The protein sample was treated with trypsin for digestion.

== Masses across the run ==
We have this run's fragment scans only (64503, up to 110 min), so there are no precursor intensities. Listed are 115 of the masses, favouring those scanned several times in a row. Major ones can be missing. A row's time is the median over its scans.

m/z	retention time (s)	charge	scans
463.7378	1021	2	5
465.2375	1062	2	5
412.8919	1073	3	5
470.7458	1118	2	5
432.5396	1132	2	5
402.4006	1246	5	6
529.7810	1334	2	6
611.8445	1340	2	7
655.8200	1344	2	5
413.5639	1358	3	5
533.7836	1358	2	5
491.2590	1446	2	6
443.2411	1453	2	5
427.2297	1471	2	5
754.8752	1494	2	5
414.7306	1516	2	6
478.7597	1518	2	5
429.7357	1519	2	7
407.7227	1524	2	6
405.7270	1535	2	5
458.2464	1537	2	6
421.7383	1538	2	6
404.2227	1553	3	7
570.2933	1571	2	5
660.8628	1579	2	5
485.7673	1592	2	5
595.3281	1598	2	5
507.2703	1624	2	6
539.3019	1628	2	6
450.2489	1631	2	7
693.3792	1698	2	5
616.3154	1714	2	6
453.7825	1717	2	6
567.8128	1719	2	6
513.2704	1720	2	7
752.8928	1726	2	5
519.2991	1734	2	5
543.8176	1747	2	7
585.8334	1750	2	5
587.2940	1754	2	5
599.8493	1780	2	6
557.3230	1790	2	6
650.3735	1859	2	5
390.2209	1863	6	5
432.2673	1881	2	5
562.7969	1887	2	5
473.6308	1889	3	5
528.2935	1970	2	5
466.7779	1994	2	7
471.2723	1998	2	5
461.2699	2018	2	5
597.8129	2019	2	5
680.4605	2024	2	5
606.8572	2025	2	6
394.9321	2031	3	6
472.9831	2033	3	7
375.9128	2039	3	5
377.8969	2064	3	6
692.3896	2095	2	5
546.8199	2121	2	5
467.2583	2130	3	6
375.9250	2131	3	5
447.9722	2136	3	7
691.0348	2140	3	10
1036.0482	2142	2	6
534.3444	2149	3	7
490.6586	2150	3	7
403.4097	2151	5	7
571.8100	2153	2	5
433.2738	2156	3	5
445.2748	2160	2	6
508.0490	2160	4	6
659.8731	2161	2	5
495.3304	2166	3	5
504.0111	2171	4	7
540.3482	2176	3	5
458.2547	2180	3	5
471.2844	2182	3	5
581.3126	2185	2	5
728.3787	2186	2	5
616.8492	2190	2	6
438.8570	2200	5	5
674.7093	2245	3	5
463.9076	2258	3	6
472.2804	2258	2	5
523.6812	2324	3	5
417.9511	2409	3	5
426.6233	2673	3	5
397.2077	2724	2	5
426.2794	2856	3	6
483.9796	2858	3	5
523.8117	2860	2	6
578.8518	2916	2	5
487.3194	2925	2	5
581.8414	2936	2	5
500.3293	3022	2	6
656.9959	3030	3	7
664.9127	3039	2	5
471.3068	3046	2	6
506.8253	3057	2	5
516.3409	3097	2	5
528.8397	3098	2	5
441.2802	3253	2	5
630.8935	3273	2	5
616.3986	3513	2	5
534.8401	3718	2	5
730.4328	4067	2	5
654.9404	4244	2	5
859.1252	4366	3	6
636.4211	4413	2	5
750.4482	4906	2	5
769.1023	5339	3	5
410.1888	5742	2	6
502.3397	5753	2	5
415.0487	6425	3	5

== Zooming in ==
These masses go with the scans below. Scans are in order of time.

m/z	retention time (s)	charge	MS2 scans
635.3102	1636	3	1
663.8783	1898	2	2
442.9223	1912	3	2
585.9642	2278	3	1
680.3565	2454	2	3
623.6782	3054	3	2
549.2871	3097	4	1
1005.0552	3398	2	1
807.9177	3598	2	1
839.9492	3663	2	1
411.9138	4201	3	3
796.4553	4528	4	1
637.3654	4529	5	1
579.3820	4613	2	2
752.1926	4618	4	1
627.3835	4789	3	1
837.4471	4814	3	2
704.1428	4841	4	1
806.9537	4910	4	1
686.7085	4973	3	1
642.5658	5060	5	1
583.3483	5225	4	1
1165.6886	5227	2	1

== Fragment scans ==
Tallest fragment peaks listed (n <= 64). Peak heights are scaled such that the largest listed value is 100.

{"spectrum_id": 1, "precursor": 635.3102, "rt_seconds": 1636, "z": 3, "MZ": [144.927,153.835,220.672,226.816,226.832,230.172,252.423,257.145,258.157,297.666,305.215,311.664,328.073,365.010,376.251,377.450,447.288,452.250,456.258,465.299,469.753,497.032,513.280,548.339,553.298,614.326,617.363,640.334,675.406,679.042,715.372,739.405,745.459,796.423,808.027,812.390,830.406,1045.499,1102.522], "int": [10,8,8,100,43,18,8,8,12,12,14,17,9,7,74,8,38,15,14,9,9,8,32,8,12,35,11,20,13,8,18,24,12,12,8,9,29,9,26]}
Ions assigned: none
Plausible peptides: no confident match

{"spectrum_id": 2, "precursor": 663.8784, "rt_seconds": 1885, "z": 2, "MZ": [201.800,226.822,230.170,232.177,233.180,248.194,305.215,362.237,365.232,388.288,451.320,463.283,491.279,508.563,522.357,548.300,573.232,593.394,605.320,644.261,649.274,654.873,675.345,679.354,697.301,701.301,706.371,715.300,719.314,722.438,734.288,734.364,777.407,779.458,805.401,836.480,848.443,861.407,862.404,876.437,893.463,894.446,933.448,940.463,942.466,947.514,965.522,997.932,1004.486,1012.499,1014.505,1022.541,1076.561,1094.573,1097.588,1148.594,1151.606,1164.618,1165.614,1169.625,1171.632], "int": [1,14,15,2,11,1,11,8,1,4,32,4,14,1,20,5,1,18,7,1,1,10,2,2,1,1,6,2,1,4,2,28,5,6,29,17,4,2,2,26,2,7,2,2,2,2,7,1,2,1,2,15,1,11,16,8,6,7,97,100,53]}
Ions assigned: 451.32 (y1+), 522.36 (y2+), 593.39 (y3+), 722.44 (y4+), 779.46 (y5+), 836.48 (y6+), 965.52 (y7+), 362.24 (b1+), 491.28 (b2+), 548.30 (b3+), 605.32 (b4+), 734.36 (b5+), 805.40 (b6+), 876.44 (b7+), 947.51 (y7-H2O+), 463.28 (a2+), 706.37 (a5+), 777.41 (a6+), 848.44 (a7+), 654.87 (prec-H2O++), 305.22 (whole tag)
Plausible peptides: {"[TMTpro]-GEGGEAAK[TMTpro]": 0.99}

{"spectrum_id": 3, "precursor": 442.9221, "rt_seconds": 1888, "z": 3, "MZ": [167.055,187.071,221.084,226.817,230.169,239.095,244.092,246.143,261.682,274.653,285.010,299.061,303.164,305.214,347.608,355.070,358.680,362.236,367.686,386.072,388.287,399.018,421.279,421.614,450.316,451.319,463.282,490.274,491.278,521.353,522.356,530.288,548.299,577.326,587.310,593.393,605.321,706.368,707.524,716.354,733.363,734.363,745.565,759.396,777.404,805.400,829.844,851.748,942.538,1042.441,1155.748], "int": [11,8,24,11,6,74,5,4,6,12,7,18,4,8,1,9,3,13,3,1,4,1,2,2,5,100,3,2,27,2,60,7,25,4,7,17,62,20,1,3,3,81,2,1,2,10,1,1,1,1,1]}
Same neutral mass as scan 2, at another charge and at about the same time. Shared peaks include that scan's b2+, b3+, b4+, b5+, b6+, y1+, y2+ and y3+.
Ions assigned: 451.32 (y1+), 522.36 (y2+), 261.68 (y2++), 593.39 (y3+), 362.24 (b1+), 491.28 (b2+), 548.30 (b3+), 605.32 (b4+), 734.36 (b5+), 805.40 (b6+), 530.29 (b3-H2O+), 587.31 (b4-H2O+), 716.35 (b5-H2O+), 463.28 (a2+), 577.33 (a4+), 706.37 (a5+), 777.40 (a6+), 187.07 (internal EG), 244.09 (internal EGG), 305.21 (whole tag)
Plausible peptides: {"[TMTpro]-GEGGEAAK[TMTpro]": 0.99}

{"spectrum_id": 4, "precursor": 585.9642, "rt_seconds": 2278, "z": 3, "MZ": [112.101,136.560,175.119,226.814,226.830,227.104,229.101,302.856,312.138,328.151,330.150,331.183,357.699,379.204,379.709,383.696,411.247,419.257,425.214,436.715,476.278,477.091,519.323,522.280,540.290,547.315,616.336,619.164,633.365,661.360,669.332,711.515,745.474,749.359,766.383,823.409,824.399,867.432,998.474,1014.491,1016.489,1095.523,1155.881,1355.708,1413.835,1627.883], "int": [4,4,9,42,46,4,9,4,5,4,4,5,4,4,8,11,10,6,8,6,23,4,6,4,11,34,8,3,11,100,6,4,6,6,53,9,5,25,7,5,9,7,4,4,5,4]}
Ions assigned: 175.12 (y1+), 411.25 (y3+), 540.29 (y4+), 669.33 (y5+), 766.38 (y6+), 383.70 (y6++), 867.43 (y7+), 998.47 (y8+), 1095.52 (y9+), 419.26 (b1+), 476.28 (b2+), 547.32 (b3+), 661.36 (b4+), 522.28 (y4-H2O+), 749.36 (y6-NH3+), 425.21 (y7-H2O++), 519.32 (a3+), 633.37 (a4+), 227.10 (internal PE), 229.10 (internal PM), 312.14 (internal PMT-H2O), 328.15 (internal TPE), 330.15 (internal PMT)
Plausible peptides: {"[TMTpro]-NGANPMTPEEVHR": 0.99}

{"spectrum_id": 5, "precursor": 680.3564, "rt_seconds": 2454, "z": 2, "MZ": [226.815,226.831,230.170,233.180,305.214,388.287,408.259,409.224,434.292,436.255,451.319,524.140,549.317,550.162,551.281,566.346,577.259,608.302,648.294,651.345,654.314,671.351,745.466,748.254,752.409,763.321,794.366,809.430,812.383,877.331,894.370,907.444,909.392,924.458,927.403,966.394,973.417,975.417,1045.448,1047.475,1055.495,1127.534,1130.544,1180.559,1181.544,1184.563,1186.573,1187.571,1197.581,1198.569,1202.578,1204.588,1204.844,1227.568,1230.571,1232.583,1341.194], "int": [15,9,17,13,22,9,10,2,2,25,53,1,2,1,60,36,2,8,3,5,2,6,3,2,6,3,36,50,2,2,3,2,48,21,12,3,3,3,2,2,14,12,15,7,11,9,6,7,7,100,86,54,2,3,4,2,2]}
Ions assigned: 451.32 (y1+), 566.35 (y2+), 752.41 (y4+), 809.43 (y5+), 924.46 (y6+), 436.26 (b1+), 551.28 (b2+), 608.30 (b3+), 794.37 (b5+), 909.39 (b6+), 434.29 (y1-NH3+), 549.32 (y2-NH3+), 408.26 (a1+), 671.35 (prec-H2O++), 305.21 (whole tag)
Plausible peptides: {"[TMTpro]-MDGADDK[TMTpro]": 0.99}

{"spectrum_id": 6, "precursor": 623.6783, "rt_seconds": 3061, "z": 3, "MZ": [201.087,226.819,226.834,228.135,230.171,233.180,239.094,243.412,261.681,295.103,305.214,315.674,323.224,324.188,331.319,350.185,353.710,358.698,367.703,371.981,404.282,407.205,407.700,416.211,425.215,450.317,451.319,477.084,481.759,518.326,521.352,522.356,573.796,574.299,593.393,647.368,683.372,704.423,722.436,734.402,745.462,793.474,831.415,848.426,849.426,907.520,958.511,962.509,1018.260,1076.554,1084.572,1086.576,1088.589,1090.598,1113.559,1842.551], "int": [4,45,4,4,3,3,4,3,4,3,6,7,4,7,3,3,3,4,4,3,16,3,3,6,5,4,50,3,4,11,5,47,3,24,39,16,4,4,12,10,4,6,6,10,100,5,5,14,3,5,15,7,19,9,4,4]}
Ions assigned: 451.32 (y1+), 522.36 (y2+), 261.68 (y2++), 593.39 (y3+), 722.44 (y4+), 793.47 (y5+), 907.52 (y6+), 404.28 (b1+), 518.33 (b2+), 647.37 (b3+), 734.40 (b4+), 849.43 (b5+), 962.51 (b6+), 1076.55 (b7+), 704.42 (y4-H2O+), 831.42 (b5-H2O+), 201.09 (internal AE), 228.14 (internal IN), 305.21 (whole tag)
Plausible peptides: {"[TMTpro]-VNESDINAEAAK[TMTpro]": 0.99}

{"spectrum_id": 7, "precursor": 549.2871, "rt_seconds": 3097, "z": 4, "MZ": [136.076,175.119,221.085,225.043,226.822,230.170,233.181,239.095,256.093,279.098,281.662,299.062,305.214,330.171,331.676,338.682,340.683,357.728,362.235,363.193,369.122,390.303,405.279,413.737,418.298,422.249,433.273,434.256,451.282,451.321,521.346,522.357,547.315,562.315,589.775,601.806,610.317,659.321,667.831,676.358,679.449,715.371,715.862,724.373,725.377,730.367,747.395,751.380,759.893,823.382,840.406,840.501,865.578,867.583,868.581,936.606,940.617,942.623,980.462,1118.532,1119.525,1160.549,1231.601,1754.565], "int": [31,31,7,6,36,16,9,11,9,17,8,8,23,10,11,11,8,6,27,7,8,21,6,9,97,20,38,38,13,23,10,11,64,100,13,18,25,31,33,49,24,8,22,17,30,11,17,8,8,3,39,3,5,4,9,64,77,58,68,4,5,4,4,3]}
Ions assigned: 175.12 (y1+), 357.73 (y5++), 422.25 (y6++), 610.32 (y9++), 667.83 (y10++), 724.37 (y11++), 759.89 (y12++), 362.24 (b1+), 433.27 (b2+), 547.32 (b3+), 676.36 (b4+), 747.40 (b5+), 413.74 (y6-NH3++), 601.81 (y9-NH3++), 715.37 (y11-H2O++), 715.86 (y11-NH3++), 751.38 (y12-NH3++), 730.37 (b5-NH3+), 405.28 (a2+), 305.21 (whole tag)
Plausible peptides: {"[TMTpro]-GANEAIDFNDELRNRR": 0.99}

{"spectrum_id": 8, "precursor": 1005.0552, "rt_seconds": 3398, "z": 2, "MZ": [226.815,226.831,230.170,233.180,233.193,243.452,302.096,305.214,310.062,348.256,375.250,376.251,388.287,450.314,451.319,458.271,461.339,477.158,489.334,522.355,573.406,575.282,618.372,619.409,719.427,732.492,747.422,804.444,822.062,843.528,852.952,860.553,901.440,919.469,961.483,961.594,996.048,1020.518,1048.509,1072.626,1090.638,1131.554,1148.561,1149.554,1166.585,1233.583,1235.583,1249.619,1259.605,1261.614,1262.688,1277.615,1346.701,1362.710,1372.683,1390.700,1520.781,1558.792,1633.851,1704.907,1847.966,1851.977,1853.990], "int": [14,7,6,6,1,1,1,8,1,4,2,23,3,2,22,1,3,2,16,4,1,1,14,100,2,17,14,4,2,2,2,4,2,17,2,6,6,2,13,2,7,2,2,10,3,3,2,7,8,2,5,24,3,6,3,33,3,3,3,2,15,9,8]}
Ions assigned: 451.32 (y1+), 522.36 (y2+), 619.41 (y3+), 732.49 (y4+), 860.55 (y5+), 961.59 (y6+), 1090.64 (y7+), 1262.69 (y9+), 1520.78 (y11+), 1633.85 (y12+), 376.25 (b1+), 489.33 (b2+), 618.37 (b3+), 747.42 (b4+), 804.44 (b5+), 919.47 (b6+), 1048.51 (b7+), 1149.55 (b8+), 1277.62 (b9+), 1390.70 (b10+), 1558.79 (b12+), 843.53 (y5-NH3+), 1072.63 (y7-H2O+), 1131.55 (b8-H2O+), 1259.61 (b9-H2O+), 1372.68 (b10-H2O+), 348.26 (a1+), 461.34 (a2+), 719.43 (a4+), 1020.52 (a7+), 1249.62 (a9+), 1362.71 (a10+), 996.05 (prec-H2O++), 302.10 (internal EGD), 305.21 (whole tag)
Plausible peptides: {"[TMTpro]-AIEEGDETQLPAK[TMTpro]": 0.99}

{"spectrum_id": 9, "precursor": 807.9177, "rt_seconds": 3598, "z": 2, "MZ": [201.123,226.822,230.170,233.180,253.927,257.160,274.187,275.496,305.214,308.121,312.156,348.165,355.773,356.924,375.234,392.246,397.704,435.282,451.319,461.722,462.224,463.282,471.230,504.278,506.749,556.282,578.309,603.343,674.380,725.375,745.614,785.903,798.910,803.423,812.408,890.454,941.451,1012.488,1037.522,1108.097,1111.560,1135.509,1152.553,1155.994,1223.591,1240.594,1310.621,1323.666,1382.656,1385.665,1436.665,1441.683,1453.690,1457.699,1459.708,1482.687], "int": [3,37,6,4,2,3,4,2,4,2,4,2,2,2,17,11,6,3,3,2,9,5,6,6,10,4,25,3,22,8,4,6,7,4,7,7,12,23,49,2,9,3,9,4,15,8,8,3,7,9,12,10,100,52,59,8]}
Ions assigned: 274.19 (y2+), 375.23 (y3+), 504.28 (y4+), 603.34 (y5+), 674.38 (y6+), 803.42 (y7+), 890.45 (y8+), 1037.52 (y9+), 1152.55 (y10+), 1223.59 (y11+), 392.25 (b1+), 463.28 (b2+), 578.31 (b3+), 725.38 (b4+), 812.41 (b5+), 941.45 (b6+), 1012.49 (b7+), 1111.56 (b8+), 1240.59 (b9+), 257.16 (y2-NH3+), 435.28 (a2+), 798.91 (prec-H2O++), 305.21 (whole tag)
Plausible peptides: {"[TMTpro]-SADFSEAVQ[Deamidated]TVR": 0.99}

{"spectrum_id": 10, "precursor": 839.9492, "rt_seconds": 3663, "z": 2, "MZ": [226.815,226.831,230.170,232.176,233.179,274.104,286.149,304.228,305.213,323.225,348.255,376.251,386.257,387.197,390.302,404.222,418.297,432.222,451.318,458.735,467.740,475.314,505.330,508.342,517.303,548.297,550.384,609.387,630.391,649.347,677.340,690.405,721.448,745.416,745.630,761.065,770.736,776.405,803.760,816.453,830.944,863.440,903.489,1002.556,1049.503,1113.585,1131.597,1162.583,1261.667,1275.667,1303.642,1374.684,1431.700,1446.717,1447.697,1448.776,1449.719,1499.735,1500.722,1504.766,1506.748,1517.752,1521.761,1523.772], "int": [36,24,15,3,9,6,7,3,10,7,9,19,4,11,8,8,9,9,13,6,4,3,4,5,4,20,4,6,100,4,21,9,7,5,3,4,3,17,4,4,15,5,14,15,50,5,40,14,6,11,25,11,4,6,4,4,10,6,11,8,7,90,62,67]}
Ions assigned: 404.22 (y3+), 517.30 (y4+), 630.39 (y5+), 745.42 (y6+), 816.45 (y7+), 903.49 (y8+), 1002.56 (y9+), 1131.60 (y10+), 1303.64 (y12+), 376.25 (b1+), 548.30 (b3+), 677.34 (b4+), 776.41 (b5+), 863.44 (b6+), 1049.50 (b8+), 1162.58 (b9+), 1275.67 (b10+), 1504.77 (b12+), 286.15 (y2-NH3+), 387.20 (y3-NH3+), 1113.59 (y10-H2O+), 348.26 (a1+), 649.35 (a4+), 830.94 (prec-H2O++), 274.10 (internal SAD), 305.21 (whole tag)
Plausible peptides: {"[TMTpro]-AGDEVSADLLTQR": 0.99}

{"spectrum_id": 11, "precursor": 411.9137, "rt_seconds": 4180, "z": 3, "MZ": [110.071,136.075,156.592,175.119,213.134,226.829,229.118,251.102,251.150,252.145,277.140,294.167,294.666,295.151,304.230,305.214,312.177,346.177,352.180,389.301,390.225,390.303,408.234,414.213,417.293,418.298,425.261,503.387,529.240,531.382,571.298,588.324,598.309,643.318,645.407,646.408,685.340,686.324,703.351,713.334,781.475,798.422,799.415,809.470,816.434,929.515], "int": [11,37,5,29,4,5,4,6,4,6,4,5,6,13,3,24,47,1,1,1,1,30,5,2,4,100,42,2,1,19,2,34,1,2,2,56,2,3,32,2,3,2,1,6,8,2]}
Ions assigned: 175.12 (y1+), 312.18 (y2+), 156.59 (y2++), 425.26 (y3+), 213.13 (y3++), 588.32 (y4+), 294.67 (y4++), 703.35 (y5+), 352.18 (y5++), 816.43 (y6+), 418.30 (b1+), 531.38 (b2+), 646.41 (b3+), 809.47 (b4+), 294.17 (y2-H2O+), 295.15 (y2-NH3+), 408.23 (y3-NH3+), 571.30 (y4-NH3+), 685.34 (y5-H2O+), 686.32 (y5-NH3+), 798.42 (y6-H2O+), 799.42 (y6-NH3+), 390.30 (a1+), 503.39 (a2+), 781.48 (a4+), 229.12 (internal LD), 251.15 (internal LH), 414.21 (internal YLH), 529.24 (internal DYLH), 110.07 (immonium H), 136.08 (immonium Y), 305.21 (whole tag)
Plausible peptides: {"[TMTpro]-LLDYLHR": 0.99}

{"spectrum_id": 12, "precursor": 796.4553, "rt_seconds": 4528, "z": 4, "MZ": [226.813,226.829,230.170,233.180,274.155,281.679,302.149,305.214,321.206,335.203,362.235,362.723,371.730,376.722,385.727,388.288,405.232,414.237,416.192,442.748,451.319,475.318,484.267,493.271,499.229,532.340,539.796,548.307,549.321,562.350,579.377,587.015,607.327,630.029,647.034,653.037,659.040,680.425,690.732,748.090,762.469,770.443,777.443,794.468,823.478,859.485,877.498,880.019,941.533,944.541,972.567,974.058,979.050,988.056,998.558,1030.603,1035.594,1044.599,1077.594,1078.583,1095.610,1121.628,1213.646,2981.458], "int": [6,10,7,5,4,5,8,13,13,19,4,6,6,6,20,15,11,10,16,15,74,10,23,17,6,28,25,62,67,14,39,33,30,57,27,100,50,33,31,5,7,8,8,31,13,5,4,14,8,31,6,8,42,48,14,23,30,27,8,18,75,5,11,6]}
Ions assigned: 451.32 (y1+), 579.38 (y2+), 680.43 (y3+), 794.47 (y4+), 941.53 (y5+), 998.56 (y6+), 1095.61 (y7+), 548.31 (y7++), 362.24 (b1+), 475.32 (b2+), 532.34 (b3+), 335.20 (b4++), 770.44 (b5+), 385.73 (b5++), 414.24 (b6++), 442.75 (b7++), 493.27 (b8++), 1213.65 (b10+), 607.33 (b10++), 823.48 (b11++), 549.32 (b11+++), 880.02 (b12++), 587.02 (b12+++), 944.54 (b13++), 630.03 (b13+++), 988.06 (b14++), 659.04 (b14+++), 1044.60 (b15++), 1121.63 (b17++), 748.09 (b17+++), 562.35 (y2-NH3+), 281.68 (y2-NH3++), 777.44 (y4-NH3+), 1077.59 (y7-H2O+), 1078.58 (y7-NH3+), 539.80 (y7-NH3++), 376.72 (b5-H2O++), 405.23 (b6-H2O++), 484.27 (b8-H2O++), 979.05 (b14-H2O++), 1035.59 (b15-H2O++), 302.15 (internal PGF), 416.19 (internal PGFN), 762.47 (internal TLDK[TMTpro]), 305.21 (whole tag)
Plausible peptides: {"[TMTpro]-GLGHTGGTLDK[TMTpro]LESIPGFNTQK[TMTpro]": 0.99}

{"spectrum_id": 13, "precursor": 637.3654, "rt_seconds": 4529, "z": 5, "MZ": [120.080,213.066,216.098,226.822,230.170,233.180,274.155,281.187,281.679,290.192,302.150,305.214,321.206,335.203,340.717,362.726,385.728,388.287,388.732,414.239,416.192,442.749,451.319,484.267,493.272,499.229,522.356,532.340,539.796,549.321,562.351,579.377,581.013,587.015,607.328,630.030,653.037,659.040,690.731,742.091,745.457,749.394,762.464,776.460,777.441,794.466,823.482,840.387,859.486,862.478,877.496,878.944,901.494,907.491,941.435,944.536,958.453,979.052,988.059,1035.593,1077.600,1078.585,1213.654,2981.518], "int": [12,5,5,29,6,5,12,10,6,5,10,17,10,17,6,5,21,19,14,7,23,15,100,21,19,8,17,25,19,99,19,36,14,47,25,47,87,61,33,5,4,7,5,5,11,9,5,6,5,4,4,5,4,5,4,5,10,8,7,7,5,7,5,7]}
The same neutral mass as scan 12, in a different charge state and at about the same time. The peaks in common include that scan's b12+++, b13++, b13+++, b14++, b14+++, y1+, y2+ and y4+.
Ions assigned: 451.32 (y1+), 579.38 (y2+), 290.19 (y2++), 340.72 (y3++), 794.47 (y4+), 532.34 (b3+), 335.20 (b4++), 385.73 (b5++), 414.24 (b6++), 442.75 (b7++), 493.27 (b8++), 1213.65 (b10+), 607.33 (b10++), 823.48 (b11++), 549.32 (b11+++), 587.02 (b12+++), 944.54 (b13++), 630.03 (b13+++), 988.06 (b14++), 659.04 (b14+++), 562.35 (y2-NH3+), 281.68 (y2-NH3++), 776.46 (y4-H2O+), 777.44 (y4-NH3+), 388.73 (y4-H2O++), 1077.60 (y7-H2O+), 1078.59 (y7-NH3+), 539.80 (y7-NH3++), 484.27 (b8-H2O++), 979.05 (b14-H2O++), 1035.59 (b15-H2O++), 216.10 (internal NT), 302.15 (internal PGF), 416.19 (internal PGFN), 762.46 (internal TLDK[TMTpro]), 120.08 (immonium F), 305.21 (whole tag)
Plausible peptides: {"[TMTpro]-GLGHTGGTLDK[TMTpro]LESIPGFNTQK[TMTpro]": 0.99}

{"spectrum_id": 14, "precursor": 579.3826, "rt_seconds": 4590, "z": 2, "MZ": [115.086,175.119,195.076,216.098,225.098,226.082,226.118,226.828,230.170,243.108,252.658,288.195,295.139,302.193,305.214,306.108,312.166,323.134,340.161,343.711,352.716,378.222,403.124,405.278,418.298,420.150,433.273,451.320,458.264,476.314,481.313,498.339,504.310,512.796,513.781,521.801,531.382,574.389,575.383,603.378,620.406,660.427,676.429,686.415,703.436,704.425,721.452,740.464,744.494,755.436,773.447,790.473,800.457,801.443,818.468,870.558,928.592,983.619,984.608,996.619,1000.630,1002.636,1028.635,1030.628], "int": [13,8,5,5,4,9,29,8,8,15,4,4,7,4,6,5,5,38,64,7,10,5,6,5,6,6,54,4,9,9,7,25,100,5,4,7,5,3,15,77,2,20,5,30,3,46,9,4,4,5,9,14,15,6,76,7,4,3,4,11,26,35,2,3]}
Ions assigned: 175.12 (y1+), 498.34 (y4+), 740.46 (y6+), 418.30 (b1+), 531.38 (b2+), 660.43 (b3+), 870.56 (b5+), 481.31 (y4-NH3+), 305.21 (whole tag)
Plausible peptides: {"[TMTpro]-LIEPLIR": 0.90}

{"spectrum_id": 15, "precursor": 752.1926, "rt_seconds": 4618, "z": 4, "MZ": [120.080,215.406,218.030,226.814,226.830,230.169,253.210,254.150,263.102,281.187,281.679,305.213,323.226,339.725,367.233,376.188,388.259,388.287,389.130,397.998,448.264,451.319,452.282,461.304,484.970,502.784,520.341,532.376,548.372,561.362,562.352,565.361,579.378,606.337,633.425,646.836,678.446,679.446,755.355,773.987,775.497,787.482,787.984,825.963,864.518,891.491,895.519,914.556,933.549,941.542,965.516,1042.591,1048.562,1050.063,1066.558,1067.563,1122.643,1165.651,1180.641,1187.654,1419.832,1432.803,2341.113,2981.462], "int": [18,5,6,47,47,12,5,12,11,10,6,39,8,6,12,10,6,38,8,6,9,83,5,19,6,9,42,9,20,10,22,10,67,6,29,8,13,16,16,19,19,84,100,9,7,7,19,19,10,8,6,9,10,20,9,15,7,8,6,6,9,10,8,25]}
Ions assigned: 451.32 (y1+), 579.38 (y2+), 678.45 (y3+), 339.73 (y3++), 965.52 (y6+), 1066.56 (y7+), 1432.80 (y11+), 520.34 (b2+), 633.43 (b3+), 895.52 (b5+), 448.26 (b5++), 1042.59 (b6+), 787.48 (b8++), 864.52 (b10++), 562.35 (y2-NH3+), 281.68 (y2-NH3++), 1048.56 (y7-H2O+), 254.15 (internal PGV), 367.23 (internal PGVI), 376.19 (internal IFD), 389.13 (internal TGDD), 679.45 (internal FVK[TMTpro]), 120.08 (immonium F), 305.21 (whole tag), 787.98 (b8++ isotope)
Plausible peptides: {"SK[TMTpro]IFDFVK[TMTpro]PGVITGDDVQK[TMTpro]": 0.99}

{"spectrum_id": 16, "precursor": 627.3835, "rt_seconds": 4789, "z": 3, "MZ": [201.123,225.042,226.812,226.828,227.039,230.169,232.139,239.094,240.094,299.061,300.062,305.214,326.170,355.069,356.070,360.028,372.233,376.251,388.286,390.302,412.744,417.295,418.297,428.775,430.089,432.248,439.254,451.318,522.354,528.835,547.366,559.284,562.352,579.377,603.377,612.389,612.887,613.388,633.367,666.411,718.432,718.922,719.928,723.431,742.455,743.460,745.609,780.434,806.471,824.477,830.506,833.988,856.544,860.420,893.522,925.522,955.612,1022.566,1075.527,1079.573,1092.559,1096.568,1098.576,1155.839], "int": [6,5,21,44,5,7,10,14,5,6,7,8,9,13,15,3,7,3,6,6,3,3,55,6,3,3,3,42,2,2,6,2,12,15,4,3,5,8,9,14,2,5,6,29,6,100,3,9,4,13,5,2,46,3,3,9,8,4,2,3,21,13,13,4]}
Ions assigned: 451.32 (y1+), 579.38 (y2+), 666.41 (y3+), 723.43 (y4+), 824.48 (y5+), 412.74 (y5++), 925.52 (y6+), 418.30 (b1+), 743.46 (b4+), 856.54 (b5+), 955.61 (b6+), 562.35 (y2-NH3+), 806.47 (y5-H2O+), 390.30 (a1+), 201.12 (internal VT), 326.17 (internal PLD), 439.25 (internal PLDI), 305.21 (whole tag)
Plausible peptides: {"[TMTpro]-IPLDIVTTGSQK[TMTpro]": 0.99}
Probable co-eluting peptide: [TMTpro]-AWAFLEGR, charge 2, m/z 627.35; its peaks: 232.14 (y2+), 633.37 (b3+), 780.43 (b4+), 893.52 (b5+), 1022.57 (b6+)

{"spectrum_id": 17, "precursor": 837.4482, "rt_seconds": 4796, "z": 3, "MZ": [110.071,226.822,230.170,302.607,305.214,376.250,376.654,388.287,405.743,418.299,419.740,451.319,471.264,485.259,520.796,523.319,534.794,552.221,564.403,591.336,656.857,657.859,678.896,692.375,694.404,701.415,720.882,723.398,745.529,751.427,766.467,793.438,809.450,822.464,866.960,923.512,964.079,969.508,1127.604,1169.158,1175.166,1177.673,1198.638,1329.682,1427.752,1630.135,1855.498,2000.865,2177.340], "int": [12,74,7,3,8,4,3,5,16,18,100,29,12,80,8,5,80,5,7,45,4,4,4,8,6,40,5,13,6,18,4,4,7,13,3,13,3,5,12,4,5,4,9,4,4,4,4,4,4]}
Ions assigned: 451.32 (y1+), 694.40 (y3+), 751.43 (y4+), 822.46 (y5+), 923.51 (y6+), 1127.60 (y8+), 1198.64 (y9+), 1329.68 (y10+), 418.30 (b1+), 701.42 (b4+), 419.74 (b5++), 969.51 (b6+), 485.26 (b6++), 534.79 (b7++), 591.34 (b8++), 656.86 (b9++), 692.38 (b10++), 720.88 (b11++), 552.22 (internal PADHM), 110.07 (immonium H), 305.21 (whole tag)
Plausible peptides: {"[TMTpro]-IPADHMVLMAGFTAGNEK[TMTpro]": 0.99}

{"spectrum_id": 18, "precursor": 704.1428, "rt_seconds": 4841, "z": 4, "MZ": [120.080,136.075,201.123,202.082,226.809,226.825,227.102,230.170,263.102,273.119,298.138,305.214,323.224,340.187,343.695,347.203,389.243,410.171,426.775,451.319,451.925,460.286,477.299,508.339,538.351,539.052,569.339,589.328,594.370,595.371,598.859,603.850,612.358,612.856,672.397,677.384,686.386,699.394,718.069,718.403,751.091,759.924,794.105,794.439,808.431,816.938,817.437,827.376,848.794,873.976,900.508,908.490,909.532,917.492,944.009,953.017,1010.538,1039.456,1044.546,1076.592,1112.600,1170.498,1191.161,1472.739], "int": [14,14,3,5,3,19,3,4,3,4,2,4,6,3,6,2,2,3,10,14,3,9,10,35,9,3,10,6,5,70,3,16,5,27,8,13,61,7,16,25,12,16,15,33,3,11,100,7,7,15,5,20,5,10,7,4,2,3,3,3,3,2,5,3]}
Ions assigned: 451.32 (y1+), 508.34 (y2+), 595.37 (y3+), 909.53 (y6+), 426.78 (b2++), 477.30 (b3++), 569.34 (b5++), 612.86 (b6++), 686.39 (b7++), 759.92 (b8++), 817.44 (b9++), 873.98 (b10++), 917.49 (b11++), 953.02 (b12++), 389.24 (y5-H2O++), 603.85 (b6-H2O++), 677.38 (b7-H2O++), 808.43 (b9-H2O++), 908.49 (b11-H2O++), 944.01 (b12-H2O++), 1044.55 (b14-H2O++), 201.12 (internal LS), 202.08 (internal NS), 263.10 (internal FD), 273.12 (internal SAN), 410.17 (internal FFD), 120.08 (immonium F), 305.21 (whole tag)
Plausible peptides: {"[TMTpro]-K[TMTpro]DTPSSFFDLSANSLSGK[TMTpro]": 0.99}

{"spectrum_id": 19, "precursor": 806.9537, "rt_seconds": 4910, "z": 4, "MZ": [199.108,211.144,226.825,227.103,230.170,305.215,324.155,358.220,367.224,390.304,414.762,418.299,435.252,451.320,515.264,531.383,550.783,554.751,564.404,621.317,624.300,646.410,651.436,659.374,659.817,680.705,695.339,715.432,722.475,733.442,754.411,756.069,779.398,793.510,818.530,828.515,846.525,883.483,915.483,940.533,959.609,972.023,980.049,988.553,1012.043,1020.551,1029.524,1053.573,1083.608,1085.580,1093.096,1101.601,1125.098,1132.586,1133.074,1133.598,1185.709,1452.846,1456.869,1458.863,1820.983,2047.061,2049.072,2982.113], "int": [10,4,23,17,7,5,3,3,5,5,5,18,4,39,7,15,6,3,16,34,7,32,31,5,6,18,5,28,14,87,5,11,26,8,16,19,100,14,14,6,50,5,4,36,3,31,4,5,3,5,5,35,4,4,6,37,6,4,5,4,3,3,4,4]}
Ions assigned: 451.32 (y1+), 564.40 (y2+), 651.44 (y3+), 722.48 (y4+), 793.51 (y5+), 754.41 (y11++), 915.48 (y15++), 972.02 (y16++), 1020.55 (y17++), 680.71 (y17+++), 1133.60 (y19++), 756.07 (y19+++), 418.30 (b1+), 531.38 (b2+), 646.41 (b3+), 733.44 (b4+), 846.53 (b5+), 959.61 (b6+), 1185.71 (b8+), 883.48 (y15-CH4SO++), 988.55 (y17-CH4SO++), 1012.04 (y17-NH3++), 1101.60 (y19-CH4SO++), 715.43 (b4-H2O+), 828.52 (b5-H2O+), 390.30 (a1+), 818.53 (a5+), 199.11 (internal PE-CO), 211.14 (internal IP), 227.10 (internal PE), 324.16 (internal PEP), 305.22 (whole tag)
Plausible peptides: {"[TMTpro]-LIDSIIPEPLGGAHRNPEAM[Oxidation]AASLK[TMTpro]": 0.99}

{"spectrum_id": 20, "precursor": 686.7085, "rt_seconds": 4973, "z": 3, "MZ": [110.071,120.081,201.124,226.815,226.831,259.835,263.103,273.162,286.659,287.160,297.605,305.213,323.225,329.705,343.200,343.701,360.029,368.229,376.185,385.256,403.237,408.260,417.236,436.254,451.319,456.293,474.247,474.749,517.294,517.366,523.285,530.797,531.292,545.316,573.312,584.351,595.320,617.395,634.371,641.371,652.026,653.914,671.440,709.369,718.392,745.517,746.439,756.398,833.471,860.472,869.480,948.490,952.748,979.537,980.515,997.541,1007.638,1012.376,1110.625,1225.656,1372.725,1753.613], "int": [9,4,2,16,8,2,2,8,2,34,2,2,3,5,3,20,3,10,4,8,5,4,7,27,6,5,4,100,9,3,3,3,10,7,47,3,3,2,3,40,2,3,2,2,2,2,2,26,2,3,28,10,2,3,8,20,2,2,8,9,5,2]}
Ions assigned: 385.26 (y3+), 456.29 (y4+), 584.35 (y5+), 641.37 (y6+), 756.40 (y7+), 869.48 (y8+), 997.54 (y9+), 1110.63 (y10+), 1225.66 (y11+), 1372.73 (y12+), 436.25 (b1+), 573.31 (b2+), 287.16 (b2++), 343.70 (b3++), 833.47 (b4+), 417.24 (b4++), 948.49 (b5+), 474.75 (b5++), 531.29 (b6++), 595.32 (b7++), 709.37 (b9++), 368.23 (y3-NH3+), 979.54 (y9-H2O+), 980.52 (y9-NH3+), 408.26 (a1+), 545.32 (a2+), 263.10 (internal FD), 376.19 (internal LFD), 110.07 (immonium H), 120.08 (immonium F), 305.21 (whole tag)
Plausible peptides: {"[TMTpro]-MHLFDIQLDGQAPLR": 0.99}

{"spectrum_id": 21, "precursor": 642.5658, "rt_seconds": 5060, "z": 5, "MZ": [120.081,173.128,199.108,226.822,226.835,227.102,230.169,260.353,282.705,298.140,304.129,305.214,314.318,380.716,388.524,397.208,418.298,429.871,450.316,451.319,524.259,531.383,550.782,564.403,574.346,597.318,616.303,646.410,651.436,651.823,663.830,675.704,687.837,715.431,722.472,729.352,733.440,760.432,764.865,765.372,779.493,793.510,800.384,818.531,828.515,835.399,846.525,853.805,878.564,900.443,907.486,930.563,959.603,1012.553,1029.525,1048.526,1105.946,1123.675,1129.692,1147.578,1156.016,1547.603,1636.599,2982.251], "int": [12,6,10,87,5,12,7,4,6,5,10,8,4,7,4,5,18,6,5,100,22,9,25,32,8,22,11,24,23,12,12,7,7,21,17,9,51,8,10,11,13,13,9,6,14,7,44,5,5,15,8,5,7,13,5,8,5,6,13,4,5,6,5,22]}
Compared with scan 19, the neutral mass is about 15.99 Da lighter. The peaks in common include scan 19's b4+, b5+, b6+, y1+, y2+, y3+, y4+ and y5+. Shifted by that mass, divided by the ion's charge: scan 19's y15++ to 907.49, y17++ to 1012.55.
Ions assigned: 451.32 (y1+), 564.40 (y2+), 282.71 (y2++), 651.44 (y3+), 722.47 (y4+), 793.51 (y5+), 907.49 (y15++), 1012.55 (y17++), 418.30 (b1+), 531.38 (b2+), 646.41 (b3+), 733.44 (b4+), 846.53 (b5+), 959.60 (b6+), 715.43 (b4-H2O+), 828.52 (b5-H2O+), 818.53 (a5+), 199.11 (internal PE-CO), 227.10 (internal PE), 298.14 (internal PEA), 397.21 (internal EPLG), 305.21 (whole tag)
Plausible peptides: {"[TMTpro]-LIDSIIPEPLGGAHRNPEAMAASLK[TMTpro]": 0.99}

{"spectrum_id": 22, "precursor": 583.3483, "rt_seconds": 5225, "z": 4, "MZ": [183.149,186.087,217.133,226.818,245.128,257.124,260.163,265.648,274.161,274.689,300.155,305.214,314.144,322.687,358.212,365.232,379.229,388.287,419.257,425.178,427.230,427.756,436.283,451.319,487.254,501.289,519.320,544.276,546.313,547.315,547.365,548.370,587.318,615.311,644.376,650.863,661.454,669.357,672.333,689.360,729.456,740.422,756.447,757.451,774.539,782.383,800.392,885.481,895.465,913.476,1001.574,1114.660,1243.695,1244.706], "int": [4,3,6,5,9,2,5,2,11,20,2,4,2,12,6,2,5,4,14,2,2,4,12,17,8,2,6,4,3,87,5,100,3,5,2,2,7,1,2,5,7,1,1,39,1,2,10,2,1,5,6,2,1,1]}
Ions assigned: 451.32 (y1+), 548.37 (y2+), 274.69 (y2++), 661.45 (y3+), 774.54 (y4+), 419.26 (b1+), 547.32 (b2+), 757.45 (b4+), 1001.57 (b6+), 1114.66 (b7+), 1243.70 (b8+), 740.42 (b4-NH3+), 519.32 (a2+), 729.46 (a4+), 186.09 (internal GQ), 217.13 (internal PF-CO), 245.13 (internal PF), 257.12 (internal AGQ), 300.16 (internal LEG), 314.14 (internal GAGQ), 358.21 (internal LPF), 487.25 (internal PFLE), 544.28 (internal PFLEG), 615.31 (internal PFLEGA), 305.21 (whole tag), 1244.71 (b8+ isotope)
Plausible peptides: {"[TMTpro]-NQPLPFLEGAGQIIPK[TMTpro]": 0.99}

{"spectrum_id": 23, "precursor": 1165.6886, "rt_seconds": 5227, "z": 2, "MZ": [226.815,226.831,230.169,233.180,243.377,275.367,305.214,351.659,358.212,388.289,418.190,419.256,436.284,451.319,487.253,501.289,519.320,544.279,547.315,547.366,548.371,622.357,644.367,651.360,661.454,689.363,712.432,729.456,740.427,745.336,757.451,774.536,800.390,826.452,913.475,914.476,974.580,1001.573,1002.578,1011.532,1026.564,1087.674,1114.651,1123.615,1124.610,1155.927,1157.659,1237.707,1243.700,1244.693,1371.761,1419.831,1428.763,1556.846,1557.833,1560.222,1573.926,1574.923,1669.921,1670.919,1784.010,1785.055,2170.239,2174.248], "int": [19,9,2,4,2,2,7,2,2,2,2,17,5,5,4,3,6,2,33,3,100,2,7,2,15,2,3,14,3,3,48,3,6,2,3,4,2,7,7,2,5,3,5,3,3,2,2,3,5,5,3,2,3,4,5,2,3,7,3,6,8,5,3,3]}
The same neutral mass as scan 22, in a different charge state and at about the same time. Shared peaks include scan 22's b4+, b6+, b7+, b8+, y1+, y2+, y3+ and y4+.
Ions assigned: 451.32 (y1+), 548.37 (y2+), 661.45 (y3+), 774.54 (y4+), 1087.67 (y8+), 1573.93 (y12+), 419.26 (b1+), 547.32 (b2+), 644.37 (b3+), 757.45 (b4+), 1001.57 (b6+), 1114.65 (b7+), 1243.70 (b8+), 1371.76 (b10+), 1428.76 (b11+), 1556.85 (b12+), 1669.92 (b13+), 740.43 (b4-NH3+), 519.32 (a2+), 729.46 (a4+), 358.21 (internal LPF), 487.25 (internal PFLE), 544.28 (internal PFLEG), 305.21 (whole tag), 1002.58 (b6+ isotope), 1244.69 (b8+ isotope), 1670.92 (b13+ isotope)
Plausible peptides: {"[TMTpro]-NQPLPFLEGAGQIIPK[TMTpro]": 0.99}

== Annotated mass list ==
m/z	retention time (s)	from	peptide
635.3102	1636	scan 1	unknown
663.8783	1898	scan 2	[TMTpro]-GEGGEAAK[TMTpro]
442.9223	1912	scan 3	[TMTpro]-GEGGEAAK[TMTpro]
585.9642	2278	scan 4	[TMTpro]-NGANPMTPEEVHR
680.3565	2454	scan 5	[TMTpro]-MDGADDK[TMTpro]
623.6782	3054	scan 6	[TMTpro]-VNESDINAEAAK[TMTpro]
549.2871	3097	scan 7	[TMTpro]-GANEAIDFNDELRNRR
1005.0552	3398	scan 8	[TMTpro]-AIEEGDETQLPAK[TMTpro]
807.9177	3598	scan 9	[TMTpro]-SADFSEAVQ[Deamidated]TVR
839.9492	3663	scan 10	[TMTpro]-AGDEVSADLLTQR
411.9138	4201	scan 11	[TMTpro]-LLDYLHR
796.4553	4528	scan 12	[TMTpro]-GLGHTGGTLDK[TMTpro]LESIPGFNTQK[TMTpro]
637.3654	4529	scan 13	[TMTpro]-GLGHTGGTLDK[TMTpro]LESIPGFNTQK[TMTpro]
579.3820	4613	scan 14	[TMTpro]-LIEPLIR
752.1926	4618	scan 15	SK[TMTpro]IFDFVK[TMTpro]PGVITGDDVQK[TMTpro]
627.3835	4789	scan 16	[TMTpro]-IPLDIVTTGSQK[TMTpro]
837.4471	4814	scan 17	[TMTpro]-IPADHMVLMAGFTAGNEK[TMTpro]
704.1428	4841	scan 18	[TMTpro]-K[TMTpro]DTPSSFFDLSANSLSGK[TMTpro]
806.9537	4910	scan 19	[TMTpro]-LIDSIIPEPLGGAHRNPEAM[Oxidation]AASLK[TMTpro]
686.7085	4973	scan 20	[TMTpro]-MHLFDIQLDGQAPLR
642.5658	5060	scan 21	[TMTpro]-LIDSIIPEPLGGAHRNPEAMAASLK[TMTpro]
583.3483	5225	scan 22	[TMTpro]-NQPLPFLEGAGQIIPK[TMTpro]
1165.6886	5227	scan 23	[TMTpro]-NQPLPFLEGAGQIIPK[TMTpro]